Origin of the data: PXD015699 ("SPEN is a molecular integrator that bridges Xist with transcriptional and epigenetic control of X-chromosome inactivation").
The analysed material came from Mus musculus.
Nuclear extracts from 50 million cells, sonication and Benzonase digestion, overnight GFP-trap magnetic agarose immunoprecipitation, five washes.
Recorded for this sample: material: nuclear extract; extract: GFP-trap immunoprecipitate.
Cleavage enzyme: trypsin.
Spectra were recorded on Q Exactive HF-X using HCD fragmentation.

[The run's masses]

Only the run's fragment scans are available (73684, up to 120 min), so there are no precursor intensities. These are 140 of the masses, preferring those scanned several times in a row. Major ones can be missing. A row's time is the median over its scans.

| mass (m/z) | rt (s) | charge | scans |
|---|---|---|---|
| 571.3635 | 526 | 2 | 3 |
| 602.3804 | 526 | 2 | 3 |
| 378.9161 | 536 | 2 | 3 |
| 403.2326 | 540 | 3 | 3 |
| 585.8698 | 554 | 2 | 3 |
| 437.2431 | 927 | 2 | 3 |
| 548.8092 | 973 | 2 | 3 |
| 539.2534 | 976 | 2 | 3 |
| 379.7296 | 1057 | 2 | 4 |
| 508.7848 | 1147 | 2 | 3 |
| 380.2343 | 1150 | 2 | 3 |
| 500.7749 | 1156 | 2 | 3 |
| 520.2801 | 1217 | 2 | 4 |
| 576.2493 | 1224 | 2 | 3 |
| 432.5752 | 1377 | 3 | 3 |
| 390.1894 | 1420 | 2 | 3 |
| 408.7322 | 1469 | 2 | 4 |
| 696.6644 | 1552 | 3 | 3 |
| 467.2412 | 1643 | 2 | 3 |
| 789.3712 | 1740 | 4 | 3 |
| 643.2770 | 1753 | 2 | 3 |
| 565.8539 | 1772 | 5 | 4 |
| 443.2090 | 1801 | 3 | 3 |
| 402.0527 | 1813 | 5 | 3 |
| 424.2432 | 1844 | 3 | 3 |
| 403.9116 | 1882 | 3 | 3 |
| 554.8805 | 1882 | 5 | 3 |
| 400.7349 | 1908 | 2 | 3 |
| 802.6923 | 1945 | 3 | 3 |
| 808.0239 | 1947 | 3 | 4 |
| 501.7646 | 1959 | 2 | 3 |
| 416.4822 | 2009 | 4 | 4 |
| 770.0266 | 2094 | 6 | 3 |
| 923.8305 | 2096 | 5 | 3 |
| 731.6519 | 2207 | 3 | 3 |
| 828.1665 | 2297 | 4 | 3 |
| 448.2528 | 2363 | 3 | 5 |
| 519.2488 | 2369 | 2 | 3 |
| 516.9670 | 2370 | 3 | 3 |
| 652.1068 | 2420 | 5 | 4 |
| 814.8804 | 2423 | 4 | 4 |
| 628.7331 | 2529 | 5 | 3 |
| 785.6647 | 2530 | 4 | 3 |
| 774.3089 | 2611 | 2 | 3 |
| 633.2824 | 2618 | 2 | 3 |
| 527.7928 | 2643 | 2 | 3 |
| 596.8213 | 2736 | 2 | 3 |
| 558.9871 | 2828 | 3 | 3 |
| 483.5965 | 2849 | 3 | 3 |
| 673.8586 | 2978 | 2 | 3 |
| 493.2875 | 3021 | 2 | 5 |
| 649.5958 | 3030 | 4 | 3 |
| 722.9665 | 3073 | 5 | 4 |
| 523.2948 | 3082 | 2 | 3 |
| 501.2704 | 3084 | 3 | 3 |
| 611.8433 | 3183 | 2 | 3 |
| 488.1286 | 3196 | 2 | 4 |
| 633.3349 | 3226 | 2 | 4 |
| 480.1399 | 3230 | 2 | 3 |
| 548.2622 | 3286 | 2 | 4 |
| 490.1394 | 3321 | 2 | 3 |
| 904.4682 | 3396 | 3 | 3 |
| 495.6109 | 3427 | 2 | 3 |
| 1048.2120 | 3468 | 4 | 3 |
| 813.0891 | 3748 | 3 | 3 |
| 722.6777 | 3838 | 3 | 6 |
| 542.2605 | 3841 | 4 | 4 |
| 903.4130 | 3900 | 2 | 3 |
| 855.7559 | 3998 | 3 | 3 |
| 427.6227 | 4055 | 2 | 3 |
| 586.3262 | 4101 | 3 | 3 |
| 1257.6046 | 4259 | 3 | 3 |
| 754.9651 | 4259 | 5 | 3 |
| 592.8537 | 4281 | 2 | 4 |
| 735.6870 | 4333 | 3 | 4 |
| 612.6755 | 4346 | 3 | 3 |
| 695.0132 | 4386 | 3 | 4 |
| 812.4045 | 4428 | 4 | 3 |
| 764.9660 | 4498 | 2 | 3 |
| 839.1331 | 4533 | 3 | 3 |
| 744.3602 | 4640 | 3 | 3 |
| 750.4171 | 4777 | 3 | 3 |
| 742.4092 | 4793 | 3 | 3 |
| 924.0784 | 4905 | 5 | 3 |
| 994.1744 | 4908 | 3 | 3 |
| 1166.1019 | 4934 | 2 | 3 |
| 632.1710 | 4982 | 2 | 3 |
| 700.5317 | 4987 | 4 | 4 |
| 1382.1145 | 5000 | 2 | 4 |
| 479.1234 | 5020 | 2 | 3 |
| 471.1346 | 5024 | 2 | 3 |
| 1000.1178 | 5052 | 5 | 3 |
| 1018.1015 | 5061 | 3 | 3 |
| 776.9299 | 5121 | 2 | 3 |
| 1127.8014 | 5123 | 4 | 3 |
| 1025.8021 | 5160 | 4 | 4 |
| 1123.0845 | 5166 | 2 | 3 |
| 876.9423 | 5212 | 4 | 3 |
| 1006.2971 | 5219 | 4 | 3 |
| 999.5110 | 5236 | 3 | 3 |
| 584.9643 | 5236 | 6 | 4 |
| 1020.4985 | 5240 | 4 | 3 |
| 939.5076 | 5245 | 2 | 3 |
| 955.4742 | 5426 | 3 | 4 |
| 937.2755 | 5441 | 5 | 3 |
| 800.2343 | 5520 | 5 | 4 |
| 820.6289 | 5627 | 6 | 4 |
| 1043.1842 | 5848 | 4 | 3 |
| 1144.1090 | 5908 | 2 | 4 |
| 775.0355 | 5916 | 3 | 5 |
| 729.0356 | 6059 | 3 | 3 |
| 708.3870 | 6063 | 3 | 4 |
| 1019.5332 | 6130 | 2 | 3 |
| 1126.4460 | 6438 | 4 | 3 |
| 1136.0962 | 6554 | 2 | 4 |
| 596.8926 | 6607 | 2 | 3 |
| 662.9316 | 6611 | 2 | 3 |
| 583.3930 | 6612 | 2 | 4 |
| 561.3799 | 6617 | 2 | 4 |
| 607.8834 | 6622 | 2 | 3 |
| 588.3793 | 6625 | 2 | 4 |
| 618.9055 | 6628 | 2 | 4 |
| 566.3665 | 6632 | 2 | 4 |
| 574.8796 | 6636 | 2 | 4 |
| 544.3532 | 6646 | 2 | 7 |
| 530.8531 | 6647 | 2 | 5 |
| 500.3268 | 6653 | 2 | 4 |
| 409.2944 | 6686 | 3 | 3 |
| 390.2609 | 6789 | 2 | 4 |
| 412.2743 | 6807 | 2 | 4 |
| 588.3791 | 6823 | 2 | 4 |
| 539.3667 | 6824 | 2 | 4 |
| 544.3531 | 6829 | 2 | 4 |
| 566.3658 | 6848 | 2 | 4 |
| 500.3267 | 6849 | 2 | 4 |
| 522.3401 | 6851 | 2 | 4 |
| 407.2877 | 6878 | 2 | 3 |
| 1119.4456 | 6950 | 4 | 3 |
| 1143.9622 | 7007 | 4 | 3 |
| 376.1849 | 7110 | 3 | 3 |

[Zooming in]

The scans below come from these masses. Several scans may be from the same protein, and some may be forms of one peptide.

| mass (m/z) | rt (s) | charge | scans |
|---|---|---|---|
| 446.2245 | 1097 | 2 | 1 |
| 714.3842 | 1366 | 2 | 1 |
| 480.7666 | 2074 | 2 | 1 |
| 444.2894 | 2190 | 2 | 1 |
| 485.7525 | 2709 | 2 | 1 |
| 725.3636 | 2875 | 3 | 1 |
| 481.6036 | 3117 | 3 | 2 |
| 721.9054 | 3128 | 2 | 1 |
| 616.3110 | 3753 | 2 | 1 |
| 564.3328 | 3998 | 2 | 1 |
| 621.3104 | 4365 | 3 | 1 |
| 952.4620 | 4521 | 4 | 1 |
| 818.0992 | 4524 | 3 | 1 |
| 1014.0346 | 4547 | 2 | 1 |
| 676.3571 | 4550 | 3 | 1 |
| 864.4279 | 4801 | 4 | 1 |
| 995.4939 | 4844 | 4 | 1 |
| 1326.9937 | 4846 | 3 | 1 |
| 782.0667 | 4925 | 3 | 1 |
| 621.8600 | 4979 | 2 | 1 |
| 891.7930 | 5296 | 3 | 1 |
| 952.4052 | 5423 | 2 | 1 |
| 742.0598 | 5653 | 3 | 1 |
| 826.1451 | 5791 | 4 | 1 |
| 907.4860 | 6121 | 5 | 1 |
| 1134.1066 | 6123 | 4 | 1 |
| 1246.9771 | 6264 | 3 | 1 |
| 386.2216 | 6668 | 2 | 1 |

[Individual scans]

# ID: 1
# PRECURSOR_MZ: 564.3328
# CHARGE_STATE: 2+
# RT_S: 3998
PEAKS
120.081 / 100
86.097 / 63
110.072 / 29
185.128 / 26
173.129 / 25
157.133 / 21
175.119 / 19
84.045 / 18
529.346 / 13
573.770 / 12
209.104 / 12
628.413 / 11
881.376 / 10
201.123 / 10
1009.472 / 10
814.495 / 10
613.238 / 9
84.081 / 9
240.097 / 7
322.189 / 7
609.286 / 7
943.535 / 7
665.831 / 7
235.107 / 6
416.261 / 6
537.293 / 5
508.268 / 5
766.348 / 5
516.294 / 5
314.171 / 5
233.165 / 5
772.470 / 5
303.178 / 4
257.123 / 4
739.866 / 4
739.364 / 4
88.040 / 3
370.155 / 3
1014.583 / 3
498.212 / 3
Proposed peptide: LAEWVLIQR
Confidence: secure
Annotation: imm(E-H2O) 84.045, imm(L/I) 86.097, a2+ 157.133, y1+ 175.119, b2+ 185.128, y2+ 303.178, b3+ 314.171, y3+ 416.261, y4+ 529.346, y5+ 628.413, y6+ 814.495, y7+ 943.535
Further peaks fit a co-eluting peptide: QQMQDFFLAHKDEEWFR [z=4] - b2+ 257.123, y2+ 322.189, y3+ 508.268, y5+ 766.348, y6+ 881.376, y7+ 1009.472

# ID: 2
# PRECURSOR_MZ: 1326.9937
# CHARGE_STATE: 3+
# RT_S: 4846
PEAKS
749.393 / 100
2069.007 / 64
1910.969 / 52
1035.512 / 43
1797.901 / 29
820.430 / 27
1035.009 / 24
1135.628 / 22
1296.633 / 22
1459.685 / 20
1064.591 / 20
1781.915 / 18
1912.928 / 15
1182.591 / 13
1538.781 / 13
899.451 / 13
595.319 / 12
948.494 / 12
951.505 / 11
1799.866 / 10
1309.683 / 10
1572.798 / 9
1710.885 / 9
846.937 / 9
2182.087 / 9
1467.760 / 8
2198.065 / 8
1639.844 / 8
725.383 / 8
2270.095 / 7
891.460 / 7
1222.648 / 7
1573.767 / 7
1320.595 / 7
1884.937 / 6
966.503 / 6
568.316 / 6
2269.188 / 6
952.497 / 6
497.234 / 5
Proposed peptide: HLPTQFNLLASSSAATAAEPSSPQLYNFSGAAPGPPPER
Confidence: secure
Annotation: int PSSPQ 497.234, b10++ 568.316, y5+ 595.319, b14-H2O++ 725.383, y7+ 749.393, y8+ 820.430, b17-H2O++ 846.937, y9+ 891.460, y17++ 899.451, y10+ 948.494, b8+ 951.505, y20++ 1035.009, y11+ 1035.512, b9+ 1064.591, b10+ 1135.628, y12+ 1182.591, b11+ 1222.648, y13+ 1296.633, b12+ 1309.683, y14+ 1459.685, b14+ 1467.760, b15+ 1538.781, y15+ 1572.798, b16+ 1639.844, b17+ 1710.885, b18+ 1781.915, y17+ 1797.901, y18+ 1884.937, b19+ 1910.969, y38-NH3++ 1912.928, y20+ 2069.007, b22+ 2182.087, y21+ 2198.065

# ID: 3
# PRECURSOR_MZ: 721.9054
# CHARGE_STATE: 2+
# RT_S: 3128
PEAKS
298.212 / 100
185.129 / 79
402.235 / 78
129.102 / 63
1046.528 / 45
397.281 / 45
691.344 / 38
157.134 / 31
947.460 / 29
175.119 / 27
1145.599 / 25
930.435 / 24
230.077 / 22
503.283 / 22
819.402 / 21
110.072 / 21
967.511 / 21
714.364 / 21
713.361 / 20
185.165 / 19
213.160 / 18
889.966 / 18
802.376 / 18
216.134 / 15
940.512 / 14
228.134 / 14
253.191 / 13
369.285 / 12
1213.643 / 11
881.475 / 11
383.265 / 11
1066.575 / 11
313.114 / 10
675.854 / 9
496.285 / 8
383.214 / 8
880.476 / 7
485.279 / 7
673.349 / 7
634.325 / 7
Proposed peptide: ALIVVQQGMTPSAK
Confidence: secure
Annotation: y1-H2O+ 129.102, a2+ 157.134, b2+ 185.129, int IV-CO 185.165, int IV 213.160, int VQ 228.134, b3+ 298.212, a4+ 369.285, b4+ 397.281, y4+ 402.235, y5+ 503.283, y6+ 634.325, y7+ 691.344, y8-NH3+ 802.376, y8+ 819.402, y9-NH3+ 930.435, y9+ 947.460, y10+ 1046.528, y11+ 1145.599
Further peaks fit a co-eluting peptide: NDTAAVQLHFVSGNNVLAHR [z=3] - y1+ 175.119, b2+ 230.077, y3+ 383.214, y8+ 880.476, y9+ 967.511, y10+ 1066.575, y11+ 1213.643

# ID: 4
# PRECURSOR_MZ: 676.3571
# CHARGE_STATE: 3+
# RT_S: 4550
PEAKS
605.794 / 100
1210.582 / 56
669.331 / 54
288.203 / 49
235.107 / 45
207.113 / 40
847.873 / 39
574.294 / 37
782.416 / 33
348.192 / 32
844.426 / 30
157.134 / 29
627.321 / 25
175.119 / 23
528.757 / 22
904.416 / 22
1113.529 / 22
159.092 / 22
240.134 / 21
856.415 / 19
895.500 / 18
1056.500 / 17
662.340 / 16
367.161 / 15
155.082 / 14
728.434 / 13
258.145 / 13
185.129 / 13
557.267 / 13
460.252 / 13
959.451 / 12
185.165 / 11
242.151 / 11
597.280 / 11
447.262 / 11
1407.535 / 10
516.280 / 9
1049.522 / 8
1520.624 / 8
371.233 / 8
Proposed peptide: SFLVASVLPGPDGNVNSPTR
Confidence: secure
Annotation: int PG 155.082, y1+ 175.119, a2+ 207.113, b2+ 235.107, int VAS-H2O 240.134, int VAS 258.145, b3+ 348.192, int PGPD 367.161, b4+ 447.262, y4+ 460.252, y10++ 528.757, y11++ 557.267, y5+ 574.294, y12-NH3++ 597.280, y12++ 605.794, y13++ 662.340, y8+ 844.426, y9+ 959.451, y10+ 1056.500, y11+ 1113.529, y12+ 1210.582

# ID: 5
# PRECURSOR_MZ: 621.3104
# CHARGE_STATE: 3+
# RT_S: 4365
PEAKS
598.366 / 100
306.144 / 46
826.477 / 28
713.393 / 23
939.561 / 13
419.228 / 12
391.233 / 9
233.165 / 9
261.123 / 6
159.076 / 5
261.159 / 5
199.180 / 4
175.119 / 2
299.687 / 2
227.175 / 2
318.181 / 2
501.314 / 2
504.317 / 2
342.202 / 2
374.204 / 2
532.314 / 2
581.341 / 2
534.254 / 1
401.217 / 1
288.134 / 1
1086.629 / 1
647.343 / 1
Proposed peptide: LIMLVDDFYYGRDGGK
Confidence: uncertain
Annotation: a2+ 199.180, b2+ 227.175, y3+ 261.159

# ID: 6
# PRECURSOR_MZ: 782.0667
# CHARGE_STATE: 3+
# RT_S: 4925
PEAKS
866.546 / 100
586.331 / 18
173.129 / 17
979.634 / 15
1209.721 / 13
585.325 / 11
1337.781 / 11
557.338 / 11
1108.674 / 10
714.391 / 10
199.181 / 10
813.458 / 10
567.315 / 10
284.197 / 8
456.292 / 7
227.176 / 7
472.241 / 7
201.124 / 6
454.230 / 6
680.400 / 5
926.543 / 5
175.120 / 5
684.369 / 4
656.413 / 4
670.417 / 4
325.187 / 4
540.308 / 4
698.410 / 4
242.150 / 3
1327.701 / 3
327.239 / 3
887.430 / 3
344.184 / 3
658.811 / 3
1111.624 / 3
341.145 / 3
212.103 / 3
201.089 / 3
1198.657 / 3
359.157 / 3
Proposed peptide: TVQEVHPGEPPFDLELFYVK
Confidence: uncertain
Annotation: a2+ 173.129, b2+ 201.124, y11++ 684.369
Further peaks fit a co-eluting peptide: LLGATELPIVTPALR [z=2] - y1+ 175.120, b2+ 227.176, b3+ 284.197, y4+ 456.292, y5+ 557.338, b6+ 585.325, y6+ 656.413, b7+ 698.410, y8+ 866.546, y9+ 979.634, y10+ 1108.674, y11+ 1209.721, y13+ 1337.781

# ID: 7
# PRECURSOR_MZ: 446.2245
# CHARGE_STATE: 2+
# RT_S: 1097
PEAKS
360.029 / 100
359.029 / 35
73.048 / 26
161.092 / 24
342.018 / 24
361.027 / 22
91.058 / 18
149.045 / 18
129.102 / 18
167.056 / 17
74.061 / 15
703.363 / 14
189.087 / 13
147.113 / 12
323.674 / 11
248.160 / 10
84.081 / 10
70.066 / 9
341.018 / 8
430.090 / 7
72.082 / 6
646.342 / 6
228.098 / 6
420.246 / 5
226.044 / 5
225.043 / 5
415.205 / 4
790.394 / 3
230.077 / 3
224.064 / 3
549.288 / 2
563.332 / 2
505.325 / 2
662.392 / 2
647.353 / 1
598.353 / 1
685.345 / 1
Proposed peptide: TSGPESSVK
Confidence: secure
Annotation: imm(P) 70.066, imm(V) 72.082, a1+ 74.061, imm(K-NH3) 84.081, y1-H2O+ 129.102, y1+ 147.113, a2+ 161.092, b2+ 189.087, b3-H2O+ 228.098, y6++ 323.674, y4+ 420.246, y5+ 549.288, y6+ 646.342, y7+ 703.363, y8+ 790.394

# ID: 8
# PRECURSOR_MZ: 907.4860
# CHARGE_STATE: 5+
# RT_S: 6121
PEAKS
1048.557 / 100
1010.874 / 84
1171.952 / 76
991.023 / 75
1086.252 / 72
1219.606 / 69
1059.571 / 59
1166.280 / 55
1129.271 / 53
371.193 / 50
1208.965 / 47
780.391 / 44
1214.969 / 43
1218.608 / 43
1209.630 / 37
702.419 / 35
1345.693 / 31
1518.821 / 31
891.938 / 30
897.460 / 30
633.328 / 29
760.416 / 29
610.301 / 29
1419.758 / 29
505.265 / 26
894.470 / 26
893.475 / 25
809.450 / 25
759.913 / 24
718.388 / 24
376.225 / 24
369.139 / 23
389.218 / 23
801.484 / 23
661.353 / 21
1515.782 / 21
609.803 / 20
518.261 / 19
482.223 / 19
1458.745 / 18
Proposed peptide: YVLEQFLQQELLINITEHELVPEHVVMTKEEVTELLAR
Confidence: probable
Annotation: int LEQ 371.193, b3+ 376.225, int QFL 389.218, b4+ 505.265, int LEQF 518.261, b5+ 633.328, y6+ 702.419, y13++ 759.913, y13++ iso1 760.416, b6+ 780.391, y7+ 801.484, y14++ 809.450, b7+ 893.475, y17++ 991.023, y9+ 1059.571, y12+ 1419.758, b24++ 1458.745, y13+ 1518.821

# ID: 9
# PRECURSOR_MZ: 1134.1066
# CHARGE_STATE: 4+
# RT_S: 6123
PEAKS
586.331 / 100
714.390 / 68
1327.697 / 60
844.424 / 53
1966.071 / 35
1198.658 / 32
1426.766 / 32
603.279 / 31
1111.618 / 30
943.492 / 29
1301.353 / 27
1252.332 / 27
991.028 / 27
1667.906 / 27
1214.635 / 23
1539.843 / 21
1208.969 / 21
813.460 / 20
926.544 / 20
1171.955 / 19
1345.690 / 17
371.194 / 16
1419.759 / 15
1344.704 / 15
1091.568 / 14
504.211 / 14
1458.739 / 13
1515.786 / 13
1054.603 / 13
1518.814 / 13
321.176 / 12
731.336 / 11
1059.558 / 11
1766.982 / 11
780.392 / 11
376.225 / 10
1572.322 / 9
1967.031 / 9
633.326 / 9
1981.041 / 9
Same neutral mass as scan 8, in a different charge state and at about the same time. Recurring here: that scan's b3+, b5+, b6+, b24++, y9+, y12+, y13+ and y17++.
Proposed peptide: YVLEQFLQQELLINITEHELVPEHVVMTKEEVTELLAR
Confidence: uncertain
Annotation: b3+ 376.225, b5+ 633.326, b6+ 780.392, y17++ 991.028, y9+ 1059.558, y12+ 1419.759, b24++ 1458.739, y13+ 1518.814, b33++ 1967.031, y17+ 1981.041

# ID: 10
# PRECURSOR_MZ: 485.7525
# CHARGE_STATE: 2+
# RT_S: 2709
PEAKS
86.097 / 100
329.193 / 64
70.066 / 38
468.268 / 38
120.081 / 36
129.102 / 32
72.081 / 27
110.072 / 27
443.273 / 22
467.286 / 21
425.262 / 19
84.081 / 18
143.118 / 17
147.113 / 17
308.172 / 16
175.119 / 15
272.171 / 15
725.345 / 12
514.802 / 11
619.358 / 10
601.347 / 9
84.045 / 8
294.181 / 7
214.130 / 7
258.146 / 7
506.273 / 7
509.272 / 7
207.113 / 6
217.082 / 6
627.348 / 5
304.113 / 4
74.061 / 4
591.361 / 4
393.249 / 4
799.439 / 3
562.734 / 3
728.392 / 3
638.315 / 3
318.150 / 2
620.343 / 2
Proposed peptide: GNATSFVFK
Confidence: secure
Annotation: imm(V) 72.081, imm(T) 74.061, imm(K-NH3) 84.081, imm(F) 120.081, y1-H2O+ 129.102, y1+ 147.113, y2+ 294.181, y3+ 393.249, y5+ 627.348, y6+ 728.392, y7+ 799.439

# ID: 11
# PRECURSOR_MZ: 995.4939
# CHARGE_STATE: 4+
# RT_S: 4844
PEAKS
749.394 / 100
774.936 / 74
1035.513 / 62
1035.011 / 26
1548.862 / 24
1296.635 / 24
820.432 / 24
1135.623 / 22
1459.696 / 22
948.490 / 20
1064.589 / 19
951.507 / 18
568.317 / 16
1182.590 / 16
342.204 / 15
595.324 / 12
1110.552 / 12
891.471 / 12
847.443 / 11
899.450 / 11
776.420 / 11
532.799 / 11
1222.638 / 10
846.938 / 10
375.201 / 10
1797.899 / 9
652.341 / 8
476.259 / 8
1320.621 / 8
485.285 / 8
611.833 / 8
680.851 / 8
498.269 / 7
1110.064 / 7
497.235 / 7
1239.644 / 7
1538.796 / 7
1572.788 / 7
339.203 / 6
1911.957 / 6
Same neutral mass as scan 2, in a different charge state and at about the same time. Shared peaks include scan 2's y11+, y12+, y13+, y14+, y15+, y17+, y17++ and y20++.
Proposed peptide: HLPTQFNLLASSSAATAAEPSSPQLYNFSGAAPGPPPER
Confidence: secure
Annotation: int PQL 339.203, y7++ 375.201, b8++ 476.259, int PSSPQ 497.235, y4+ 498.269, b9++ 532.799, b10++ 568.317, y5+ 595.324, b11++ 611.833, y6+ 652.341, y7+ 749.394, y8+ 820.432, b17-H2O++ 846.938, b17-H2O++ iso1 847.443, y9+ 891.471, y17++ 899.450, y10+ 948.490, b8+ 951.507, y20++ 1035.011, y11+ 1035.513, b9+ 1064.589, b10+ 1135.623, y12+ 1182.590, y13+ 1296.635, y14+ 1459.696, b15+ 1538.796, y15+ 1572.788, y17+ 1797.899

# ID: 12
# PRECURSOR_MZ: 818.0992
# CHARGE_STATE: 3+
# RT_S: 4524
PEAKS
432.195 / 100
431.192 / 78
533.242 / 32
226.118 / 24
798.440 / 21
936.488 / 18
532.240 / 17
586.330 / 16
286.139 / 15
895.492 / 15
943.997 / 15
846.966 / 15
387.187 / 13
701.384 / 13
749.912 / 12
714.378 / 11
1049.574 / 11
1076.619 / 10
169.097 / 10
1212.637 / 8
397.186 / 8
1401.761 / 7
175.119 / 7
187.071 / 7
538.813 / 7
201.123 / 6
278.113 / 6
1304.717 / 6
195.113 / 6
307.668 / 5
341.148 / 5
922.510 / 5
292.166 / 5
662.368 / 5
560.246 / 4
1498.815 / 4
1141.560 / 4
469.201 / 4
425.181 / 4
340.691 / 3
Proposed peptide: DGAPQPPPPPPPPMPLQLEAHLR
Confidence: probable
Annotation: y1+ 175.119, int GAP 226.118, int PPP 292.166, b4+ 341.148, b5+ 469.201, y9++ 538.813, y12++ 701.384, y13++ 749.912, y14++ 798.440, y15++ 846.966, y16++ 895.492, y9+ 1076.619, y11+ 1304.717, y12+ 1401.761, y13+ 1498.815

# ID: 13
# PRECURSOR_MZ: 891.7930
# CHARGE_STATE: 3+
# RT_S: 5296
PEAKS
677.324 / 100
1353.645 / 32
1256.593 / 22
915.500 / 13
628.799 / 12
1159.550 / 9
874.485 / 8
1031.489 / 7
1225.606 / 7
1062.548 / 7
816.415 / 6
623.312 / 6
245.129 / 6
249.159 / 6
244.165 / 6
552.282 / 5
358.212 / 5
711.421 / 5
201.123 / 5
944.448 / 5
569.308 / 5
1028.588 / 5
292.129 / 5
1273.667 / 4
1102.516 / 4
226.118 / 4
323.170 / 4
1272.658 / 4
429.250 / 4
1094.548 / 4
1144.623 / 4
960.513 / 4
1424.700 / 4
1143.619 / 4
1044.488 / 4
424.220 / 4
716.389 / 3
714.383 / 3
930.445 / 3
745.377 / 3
Proposed peptide: YLSSVLASAPFLAPPGASSYAAGAGGYK
Confidence: probable
Annotation: int LS 201.123, int PGA 226.118, int PF 245.129, a2+ 249.159, int APPG 323.170, int PFL 358.212, y4+ 424.220, int APFL 429.250, y6+ 552.282, y7+ 623.312, y14++ 628.799, y15++ 677.324, b7-H2O+ 716.389, y10+ 944.448, y11+ 1031.489, y23++ 1062.548, y12+ 1102.516, y13+ 1159.550, y14+ 1256.593, y15+ 1353.645, y16+ 1424.700
Further peaks fit a co-eluting peptide: MSFGEIEEDAYQEDLGFSLGHLGK [z=3] - y7+ 711.421, y9+ 915.500, y10+ 1028.588, y11+ 1143.619, y12+ 1272.658

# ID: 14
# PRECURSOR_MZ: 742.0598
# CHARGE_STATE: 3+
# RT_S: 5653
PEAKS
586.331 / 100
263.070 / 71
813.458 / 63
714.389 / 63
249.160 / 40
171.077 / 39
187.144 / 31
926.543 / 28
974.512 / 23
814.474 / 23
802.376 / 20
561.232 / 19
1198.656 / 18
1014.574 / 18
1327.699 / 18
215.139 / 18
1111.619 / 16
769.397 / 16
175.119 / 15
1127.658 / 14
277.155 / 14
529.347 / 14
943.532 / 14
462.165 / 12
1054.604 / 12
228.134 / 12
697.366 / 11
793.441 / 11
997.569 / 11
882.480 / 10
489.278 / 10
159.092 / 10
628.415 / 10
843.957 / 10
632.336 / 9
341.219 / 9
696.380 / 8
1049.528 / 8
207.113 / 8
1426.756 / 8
Relative to scan 1, the neutral mass is about 1096.51 Da heavier. Shared peaks include scan 1's y1+, y4+, y5+ and y7+.
Proposed peptide: YLSFEAEEKLAEWVLIQR
Confidence: probable
Annotation: imm(W) 159.092, y1+ 175.119, a2+ 249.160, b2+ 277.155, y4+ 529.347, y5+ 628.415, y7+ 943.532, y16++ 974.512, y8+ 1014.574, y9+ 1127.658

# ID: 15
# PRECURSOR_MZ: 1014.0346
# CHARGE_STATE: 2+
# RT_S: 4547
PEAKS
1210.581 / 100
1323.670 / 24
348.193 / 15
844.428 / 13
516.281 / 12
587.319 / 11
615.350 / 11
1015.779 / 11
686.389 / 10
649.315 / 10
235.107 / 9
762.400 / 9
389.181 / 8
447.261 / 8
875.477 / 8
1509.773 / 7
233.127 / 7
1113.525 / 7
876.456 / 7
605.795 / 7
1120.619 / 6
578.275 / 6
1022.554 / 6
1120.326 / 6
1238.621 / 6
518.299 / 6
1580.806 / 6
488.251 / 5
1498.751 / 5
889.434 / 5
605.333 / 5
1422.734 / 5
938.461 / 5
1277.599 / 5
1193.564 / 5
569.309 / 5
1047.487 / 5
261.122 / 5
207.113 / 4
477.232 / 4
Same neutral mass as scan 4, at another charge and at about the same time. Shared peaks include scan 4's b2+, b3+, b4+, y8+, y11+, y12+ and y12++.
Proposed peptide: SFLVASVLPGPDGNVNSPTR
Confidence: probable
Annotation: a2+ 207.113, b2+ 235.107, b3+ 348.193, b4+ 447.261, b5+ 518.299, b6-H2O+ 587.319, b6+ 605.333, y12++ 605.795, b7-H2O+ 686.389, y8+ 844.428, y11+ 1113.525, y12-NH3+ 1193.564, y12+ 1210.581, y13+ 1323.670, y14+ 1422.734, y15+ 1509.773, y16+ 1580.806
Further peaks fit a co-eluting peptide: SNTTSKPSHLVDAHTAEVNCLSFNPYSEFILATGSADK [z=4] - y5+ 477.232, y6+ 578.275, y7+ 649.315, y8+ 762.400, y10+ 1022.554, y12+ 1238.621, y14+ 1498.751

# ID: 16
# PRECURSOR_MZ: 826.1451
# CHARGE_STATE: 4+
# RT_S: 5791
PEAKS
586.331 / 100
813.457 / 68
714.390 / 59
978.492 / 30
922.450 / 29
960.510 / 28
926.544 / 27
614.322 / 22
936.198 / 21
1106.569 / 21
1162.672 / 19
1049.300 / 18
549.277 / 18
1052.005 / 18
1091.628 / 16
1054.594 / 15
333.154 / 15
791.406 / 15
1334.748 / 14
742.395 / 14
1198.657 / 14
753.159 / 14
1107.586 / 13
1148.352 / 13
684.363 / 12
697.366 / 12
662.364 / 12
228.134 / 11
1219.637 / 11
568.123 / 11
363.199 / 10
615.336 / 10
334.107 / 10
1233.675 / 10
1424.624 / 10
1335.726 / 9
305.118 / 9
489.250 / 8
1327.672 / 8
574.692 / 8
Proposed peptide: FANVPDSILLEAKDSGYSDDEIMELWSTR
Confidence: uncertain
Annotation: b3+ 333.154, y3+ 363.199, y4+ 549.277, y5+ 662.364, y6+ 791.406, y7+ 922.450

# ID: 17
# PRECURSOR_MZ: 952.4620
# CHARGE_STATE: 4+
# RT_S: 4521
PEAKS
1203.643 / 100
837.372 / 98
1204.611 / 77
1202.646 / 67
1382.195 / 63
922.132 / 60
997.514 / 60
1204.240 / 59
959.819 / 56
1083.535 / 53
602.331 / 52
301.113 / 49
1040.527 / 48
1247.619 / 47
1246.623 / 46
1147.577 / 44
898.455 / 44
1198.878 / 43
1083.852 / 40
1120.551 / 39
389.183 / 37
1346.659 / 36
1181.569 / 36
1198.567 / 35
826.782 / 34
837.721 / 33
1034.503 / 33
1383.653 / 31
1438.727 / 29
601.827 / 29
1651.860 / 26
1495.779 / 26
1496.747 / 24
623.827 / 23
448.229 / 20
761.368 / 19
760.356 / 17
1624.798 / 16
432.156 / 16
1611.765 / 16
Proposed peptide: NADMQEELIASLEEQLKLNGEQSEEHSASAPRPR
Confidence: uncertain
Annotation: b3+ 301.113, b4+ 432.156, y22++ 1246.623, y24++ 1346.659, y25++ 1382.195, y26++ 1438.727

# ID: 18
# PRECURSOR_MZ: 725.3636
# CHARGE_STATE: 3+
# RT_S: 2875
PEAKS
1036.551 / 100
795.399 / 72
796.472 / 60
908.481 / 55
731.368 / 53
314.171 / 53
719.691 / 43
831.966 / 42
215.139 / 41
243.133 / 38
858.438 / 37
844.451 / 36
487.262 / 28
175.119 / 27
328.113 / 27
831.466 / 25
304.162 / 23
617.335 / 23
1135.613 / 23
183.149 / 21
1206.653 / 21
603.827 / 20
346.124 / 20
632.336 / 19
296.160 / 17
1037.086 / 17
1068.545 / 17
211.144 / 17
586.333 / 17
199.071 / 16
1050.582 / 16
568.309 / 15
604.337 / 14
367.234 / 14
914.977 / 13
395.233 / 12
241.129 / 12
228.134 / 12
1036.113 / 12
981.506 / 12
Proposed peptide: ESELYQKEVSHLNALEER
Confidence: secure
Annotation: y1+ 175.119, b2-H2O+ 199.071, y2+ 304.162, b3-H2O+ 328.113, b3+ 346.124, precursor-NH3+++ 719.691, y6+ 731.368, y7+ 844.451, y14++ 858.438, y15++ 914.977, y8+ 981.506, y9+ 1068.545
Further peaks fit a co-eluting peptide: ELAVQIYEEARK [z=2] - b2+ 243.133, b3+ 314.171, y5+ 632.336, y6+ 795.399, y7+ 908.481, y9+ 1135.613, y10+ 1206.653

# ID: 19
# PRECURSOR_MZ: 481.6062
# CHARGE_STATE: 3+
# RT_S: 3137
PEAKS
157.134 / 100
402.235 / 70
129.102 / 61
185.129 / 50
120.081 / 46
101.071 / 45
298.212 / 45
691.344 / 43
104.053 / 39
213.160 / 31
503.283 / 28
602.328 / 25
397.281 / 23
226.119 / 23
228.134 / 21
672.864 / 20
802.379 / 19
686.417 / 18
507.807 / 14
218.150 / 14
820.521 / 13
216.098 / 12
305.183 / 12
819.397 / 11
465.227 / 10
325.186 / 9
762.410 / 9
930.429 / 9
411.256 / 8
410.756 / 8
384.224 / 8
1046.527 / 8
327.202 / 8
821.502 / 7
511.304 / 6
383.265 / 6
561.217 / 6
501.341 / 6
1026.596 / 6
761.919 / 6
Same neutral mass as scan 3, in a different charge state and at about the same time. Recurring here: that scan's b2+, b3+, b4+, y4+, y5+, y7+, y8+ and y10+.
Proposed peptide: ALIVVQQGMTPSAK
Confidence: secure
Annotation: imm(Q) 101.071, imm(M) 104.053, y1-H2O+ 129.102, a2+ 157.134, b2+ 185.129, int IV 213.160, y2+ 218.150, int VQ 228.134, b3+ 298.212, y3+ 305.183, int VVQ 327.202, y4-H2O+ 384.224, b4+ 397.281, y4+ 402.235, y9-H2O++ 465.227, y5+ 503.283, y7+ 691.344, y8-NH3+ 802.379, y8+ 819.397, y9-NH3+ 930.429, y10+ 1046.527

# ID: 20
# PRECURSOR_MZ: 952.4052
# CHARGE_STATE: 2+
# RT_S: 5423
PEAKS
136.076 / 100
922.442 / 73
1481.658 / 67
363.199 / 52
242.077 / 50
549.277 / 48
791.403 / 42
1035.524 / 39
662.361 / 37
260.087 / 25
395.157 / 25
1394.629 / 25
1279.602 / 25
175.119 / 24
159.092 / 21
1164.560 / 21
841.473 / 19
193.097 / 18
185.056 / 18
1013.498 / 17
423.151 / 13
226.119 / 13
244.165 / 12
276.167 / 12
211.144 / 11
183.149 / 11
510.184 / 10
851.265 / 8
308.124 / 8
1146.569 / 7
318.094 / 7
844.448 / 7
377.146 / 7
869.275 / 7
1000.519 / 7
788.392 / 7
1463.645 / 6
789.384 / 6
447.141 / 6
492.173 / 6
Proposed peptide: DSGYSDDEIMELWSTR
Confidence: secure
Annotation: imm(Y) 136.076, imm(W) 159.092, y1+ 175.119, b2-H2O+ 185.056, b3-H2O+ 242.077, b3+ 260.087, y2+ 276.167, int SGY 308.124, int SDD 318.094, y3+ 363.199, a4+ 395.157, b4+ 423.151, b5-H2O+ 492.173, b5+ 510.184, y4+ 549.277, y5+ 662.361, y6+ 791.403, b8-H2O+ 851.265, b8+ 869.275, y7+ 922.442, y8+ 1035.524, y9-H2O+ 1146.569, y9+ 1164.560, y10+ 1279.602, y11+ 1394.629, y12-H2O+ 1463.645, y12+ 1481.658

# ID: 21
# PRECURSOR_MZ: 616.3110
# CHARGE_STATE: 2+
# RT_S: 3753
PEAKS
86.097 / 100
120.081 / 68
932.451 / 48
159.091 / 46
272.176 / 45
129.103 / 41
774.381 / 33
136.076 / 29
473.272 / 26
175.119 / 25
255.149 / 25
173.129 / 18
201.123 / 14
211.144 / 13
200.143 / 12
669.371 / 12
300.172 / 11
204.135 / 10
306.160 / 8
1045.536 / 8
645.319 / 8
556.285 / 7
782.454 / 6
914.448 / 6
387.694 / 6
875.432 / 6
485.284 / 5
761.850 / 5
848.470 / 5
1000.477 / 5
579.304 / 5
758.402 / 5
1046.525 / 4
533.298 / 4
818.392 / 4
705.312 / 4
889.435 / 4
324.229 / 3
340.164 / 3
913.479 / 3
Proposed peptide: WLGTPIEEMR
Confidence: secure
Annotation: imm(L/I) 86.097, imm(W) 159.091, y1+ 175.119, int PI 211.144, a2+ 272.176, b2+ 300.172, y2+ 306.160, y6++ 387.694, y6+ 774.381, y7+ 875.432, y8-H2O+ 914.448, y8+ 932.451, y9+ 1045.536

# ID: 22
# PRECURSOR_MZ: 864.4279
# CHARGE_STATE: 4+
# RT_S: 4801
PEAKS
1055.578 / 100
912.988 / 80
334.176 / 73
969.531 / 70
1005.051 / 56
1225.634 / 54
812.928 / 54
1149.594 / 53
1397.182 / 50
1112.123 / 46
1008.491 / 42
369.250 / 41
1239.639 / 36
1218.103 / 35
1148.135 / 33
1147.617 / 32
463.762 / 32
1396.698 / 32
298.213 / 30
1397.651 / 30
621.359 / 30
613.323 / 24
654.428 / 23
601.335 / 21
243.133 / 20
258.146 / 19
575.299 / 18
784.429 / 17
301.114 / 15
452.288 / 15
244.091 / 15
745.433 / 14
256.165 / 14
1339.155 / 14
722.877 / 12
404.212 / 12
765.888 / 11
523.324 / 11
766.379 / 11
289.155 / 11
Proposed peptide: GYLVTQDELDQTLEEFKAQFGDKPSEGRPR with an M+1 precursor
Confidence: uncertain
Annotation: b3+ 334.176, y8++ 463.762, y13++ 722.877, y21++ 1218.103, y23++ 1339.155, y24++ 1396.698

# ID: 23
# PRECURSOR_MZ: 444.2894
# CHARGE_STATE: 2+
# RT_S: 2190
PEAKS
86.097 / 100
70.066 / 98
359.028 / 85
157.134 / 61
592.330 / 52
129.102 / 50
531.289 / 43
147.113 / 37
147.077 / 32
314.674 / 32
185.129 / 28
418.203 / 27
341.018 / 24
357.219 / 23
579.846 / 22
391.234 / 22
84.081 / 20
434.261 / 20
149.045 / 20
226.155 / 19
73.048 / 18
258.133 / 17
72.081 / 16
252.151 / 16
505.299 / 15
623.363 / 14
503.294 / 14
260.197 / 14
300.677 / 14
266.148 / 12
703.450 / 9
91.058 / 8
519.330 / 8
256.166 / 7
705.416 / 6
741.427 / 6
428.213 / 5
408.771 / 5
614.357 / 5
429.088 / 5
Proposed peptide: ALAIKPKF
Confidence: secure
Annotation: imm(P) 70.066, imm(K-NH3) 84.081, imm(L/I) 86.097, a2+ 157.134, b2+ 185.129, b3+ 256.166, y3+ 391.234, y7++ 408.771, y4+ 519.330, y6+ 703.450
Further peaks fit a co-eluting peptide: SSSRLPLSASSLK [z=3] - y1+ 147.113, y2+ 260.197, b4+ 418.203, y4+ 434.261, y5+ 505.299, b5+ 531.289, y6+ 592.330, y7+ 705.416, b7+ 741.427

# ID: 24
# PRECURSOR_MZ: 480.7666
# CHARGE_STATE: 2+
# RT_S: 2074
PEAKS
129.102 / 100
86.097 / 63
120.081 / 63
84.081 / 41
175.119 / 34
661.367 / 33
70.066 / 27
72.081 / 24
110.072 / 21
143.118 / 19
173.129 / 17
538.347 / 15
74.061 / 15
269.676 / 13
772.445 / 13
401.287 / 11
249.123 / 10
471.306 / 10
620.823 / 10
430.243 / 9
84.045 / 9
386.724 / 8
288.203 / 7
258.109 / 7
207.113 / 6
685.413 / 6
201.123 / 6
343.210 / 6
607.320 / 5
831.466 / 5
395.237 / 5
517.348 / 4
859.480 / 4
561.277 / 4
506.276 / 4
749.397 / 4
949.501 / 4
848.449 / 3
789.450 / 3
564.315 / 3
Proposed peptide: TSSFHLLR
Confidence: secure
Annotation: a1+ 74.061, imm(L/I) 86.097, imm(H) 110.072, imm(F) 120.081, y1+ 175.119, b3-H2O+ 258.109, y4++ 269.676, y2+ 288.203, y5++ 343.210, y6++ 386.724, y3+ 401.287, y7++ 430.243, y4+ 538.347, y5+ 685.413, y6+ 772.445, y7+ 859.480

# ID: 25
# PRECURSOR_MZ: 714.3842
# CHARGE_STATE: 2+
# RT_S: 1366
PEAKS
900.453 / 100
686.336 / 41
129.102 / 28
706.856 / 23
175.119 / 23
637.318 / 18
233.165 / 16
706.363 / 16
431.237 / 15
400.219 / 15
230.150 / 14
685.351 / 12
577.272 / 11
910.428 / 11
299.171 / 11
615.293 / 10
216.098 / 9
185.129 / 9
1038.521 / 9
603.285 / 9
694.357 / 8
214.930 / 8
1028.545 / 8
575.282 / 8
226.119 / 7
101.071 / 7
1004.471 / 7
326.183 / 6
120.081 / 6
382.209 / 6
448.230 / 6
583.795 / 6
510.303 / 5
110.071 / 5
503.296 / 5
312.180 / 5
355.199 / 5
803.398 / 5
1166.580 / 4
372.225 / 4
Proposed peptide: LANTKPTVGDGQAR
Confidence: secure
Annotation: imm(Q) 101.071, y1+ 175.119, b2+ 185.129, int NT 216.098, int TK 230.150, b3+ 299.171, b7-NH3++ 355.199, a4+ 372.225, b4-H2O+ 382.209, b4+ 400.219, y4+ 431.237, b5-H2O+ 510.303, y6+ 603.285, y8+ 803.398, y9+ 900.453, y10+ 1028.545

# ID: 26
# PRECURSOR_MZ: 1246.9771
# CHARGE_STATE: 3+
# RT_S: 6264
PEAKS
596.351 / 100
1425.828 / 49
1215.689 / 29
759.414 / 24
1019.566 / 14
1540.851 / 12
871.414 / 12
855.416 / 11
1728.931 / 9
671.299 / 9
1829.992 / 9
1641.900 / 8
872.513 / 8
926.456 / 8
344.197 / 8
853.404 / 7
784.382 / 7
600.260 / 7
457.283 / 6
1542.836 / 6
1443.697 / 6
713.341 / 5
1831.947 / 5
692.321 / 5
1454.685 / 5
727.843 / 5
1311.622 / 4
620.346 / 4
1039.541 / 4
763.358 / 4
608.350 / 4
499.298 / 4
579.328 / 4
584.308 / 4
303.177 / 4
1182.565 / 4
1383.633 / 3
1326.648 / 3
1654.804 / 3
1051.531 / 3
Proposed peptide: TVPVSSNDAPSGTLQEAAALTSTDPLPVFLYPPVQR
Confidence: probable
Annotation: y2+ 303.177, int PVF 344.197, int LPVF 457.283, y4+ 499.298, y5-NH3+ 579.328, int PSGTLQ 584.308, y5+ 596.351, int PVSSND 600.260, y10++ 608.350, int PVFLY 620.346, y6+ 759.414, b9-H2O+ 853.404, b9+ 871.414, y8+ 1019.566, y10+ 1215.689, b14+ 1326.648, y12+ 1425.828, y13+ 1540.851, y14+ 1641.900, b17+ 1654.804, y15+ 1728.931, y16+ 1829.992

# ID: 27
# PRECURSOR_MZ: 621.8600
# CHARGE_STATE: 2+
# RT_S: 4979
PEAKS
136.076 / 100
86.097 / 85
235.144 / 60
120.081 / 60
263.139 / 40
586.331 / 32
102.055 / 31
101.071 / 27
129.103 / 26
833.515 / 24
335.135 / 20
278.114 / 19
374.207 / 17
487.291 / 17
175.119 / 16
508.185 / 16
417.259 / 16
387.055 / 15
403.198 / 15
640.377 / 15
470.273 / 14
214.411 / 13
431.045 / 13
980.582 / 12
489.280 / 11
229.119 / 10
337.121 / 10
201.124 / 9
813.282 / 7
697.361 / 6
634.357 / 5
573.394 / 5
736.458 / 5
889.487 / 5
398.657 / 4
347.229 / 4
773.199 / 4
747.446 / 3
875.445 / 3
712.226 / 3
Proposed peptide: VYFPYLLISK
Confidence: secure
Annotation: imm(L/I) 86.097, imm(F) 120.081, y1-H2O+ 129.103, imm(Y) 136.076, int IS 201.124, a2+ 235.144, b2+ 263.139, y3+ 347.229, int PYL 374.207, y7++ 417.259, int PYLL 487.291, y5+ 573.394, y6+ 736.458, y7+ 833.515, y8+ 980.582

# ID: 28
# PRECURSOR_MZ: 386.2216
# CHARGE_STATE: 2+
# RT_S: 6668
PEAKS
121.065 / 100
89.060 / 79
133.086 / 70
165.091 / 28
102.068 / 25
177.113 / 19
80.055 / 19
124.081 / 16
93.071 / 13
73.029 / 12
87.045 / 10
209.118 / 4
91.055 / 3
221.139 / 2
Proposed peptide: not identified

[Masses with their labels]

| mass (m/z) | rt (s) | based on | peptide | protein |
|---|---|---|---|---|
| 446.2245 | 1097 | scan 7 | TSGPESSVK | Pogz |
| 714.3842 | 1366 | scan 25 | LANTKPTVGDGQAR | Parg |
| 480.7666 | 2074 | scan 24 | TSSFHLLR | Prr12 |
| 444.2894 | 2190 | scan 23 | ALAIKPKF | Armc10 |
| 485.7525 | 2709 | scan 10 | GNATSFVFK | Parg |
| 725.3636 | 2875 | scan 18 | ESELYQKEVSHLNALEER | Pold1 |
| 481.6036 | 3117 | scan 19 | ALIVVQQGMTPSAK | Polr2e |
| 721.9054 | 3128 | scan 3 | ALIVVQQGMTPSAK | Polr2e |
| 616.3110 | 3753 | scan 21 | WLGTPIEEMR | Parg |
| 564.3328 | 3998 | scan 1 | LAEWVLIQR | Pogz |
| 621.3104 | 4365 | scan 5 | LIMLVDDFYYGRDGGK (uncertain) | Pogz, if the peptide is right |
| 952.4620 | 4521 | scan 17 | NADMQEELIASLEEQLKLNGEQSEEHSASAPRPR (uncertain) | Pogz, if the peptide is right |
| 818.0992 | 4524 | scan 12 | DGAPQPPPPPPPPMPLQLEAHLR | Prr12 |
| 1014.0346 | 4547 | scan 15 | SFLVASVLPGPDGNVNSPTR | Pogz |
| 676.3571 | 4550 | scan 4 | SFLVASVLPGPDGNVNSPTR | Pogz |
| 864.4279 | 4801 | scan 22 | GYLVTQDELDQTLEEFKAQFGDKPSEGRPR with an M+1 precursor (uncertain) | Polr2e, if the peptide is right |
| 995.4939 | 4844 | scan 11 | HLPTQFNLLASSSAATAAEPSSPQLYNFSGAAPGPPPER | Prr12 |
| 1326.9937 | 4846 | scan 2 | HLPTQFNLLASSSAATAAEPSSPQLYNFSGAAPGPPPER | Prr12 |
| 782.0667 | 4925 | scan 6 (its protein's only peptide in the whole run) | TVQEVHPGEPPFDLELFYVK (uncertain) | Chd6, if the peptide is right (rests on one peptide) |
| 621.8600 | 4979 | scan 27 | VYFPYLLISK | Pold1 |
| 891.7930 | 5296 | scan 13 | YLSSVLASAPFLAPPGASSYAAGAGGYK | Prr12 |
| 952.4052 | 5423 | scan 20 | DSGYSDDEIMELWSTR | Pogz |
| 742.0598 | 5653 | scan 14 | YLSFEAEEKLAEWVLIQR | Pogz |
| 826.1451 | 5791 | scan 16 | FANVPDSILLEAKDSGYSDDEIMELWSTR (uncertain) | Pogz, if the peptide is right |
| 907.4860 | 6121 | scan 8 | YVLEQFLQQELLINITEHELVPEHVVMTKEEVTELLAR | Polr2e |
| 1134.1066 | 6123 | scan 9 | YVLEQFLQQELLINITEHELVPEHVVMTKEEVTELLAR (uncertain) | Polr2e, if the peptide is right |
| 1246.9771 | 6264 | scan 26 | TVPVSSNDAPSGTLQEAAALTSTDPLPVFLYPPVQR | Pogz |
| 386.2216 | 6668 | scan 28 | unlabelled | - |

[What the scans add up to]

- Scans 1, 4, 7, 14, 15, 20 and 26: 6 peptides of Pogo transposable element with ZNF domain (Pogz, Q8BZH4). These scans cover residues 348-356, 696-731, 1018-1035, 1192-1207 and 1318-1337 of its 1409 residues. Scans 5, 16 and 17 may belong here too.
- Scans 2, 11, 12, 13 and 24: 4 peptides of Proline-rich protein 12 (Prr12, E9PYL2). These scans cover residues 240-278, 586-613, 827-849 and 1068-1075 of its 2035 residues.
- Scans 3, 8 and 19: 2 peptides of DNA-directed RNA polymerases I, II, and III subunit RPABC1 (Polr2e, Q80UW8). These scans cover residues 102-115 and 125-162 of its 210 residues. Scans 9 and 22 may belong here too.
- Scans 10, 21 and 25: 3 peptides of Poly(ADP-ribose) glycohydrolase (Parg, O88622). These scans cover residues 68-76, 214-227 and 446-455 of its 969 residues.
- Scans 18 and 27: 2 peptides of DNA polymerase delta catalytic subunit (Pold1, P52431). These scans cover residues 795-804 and 1031-1048 of its 1105 residues.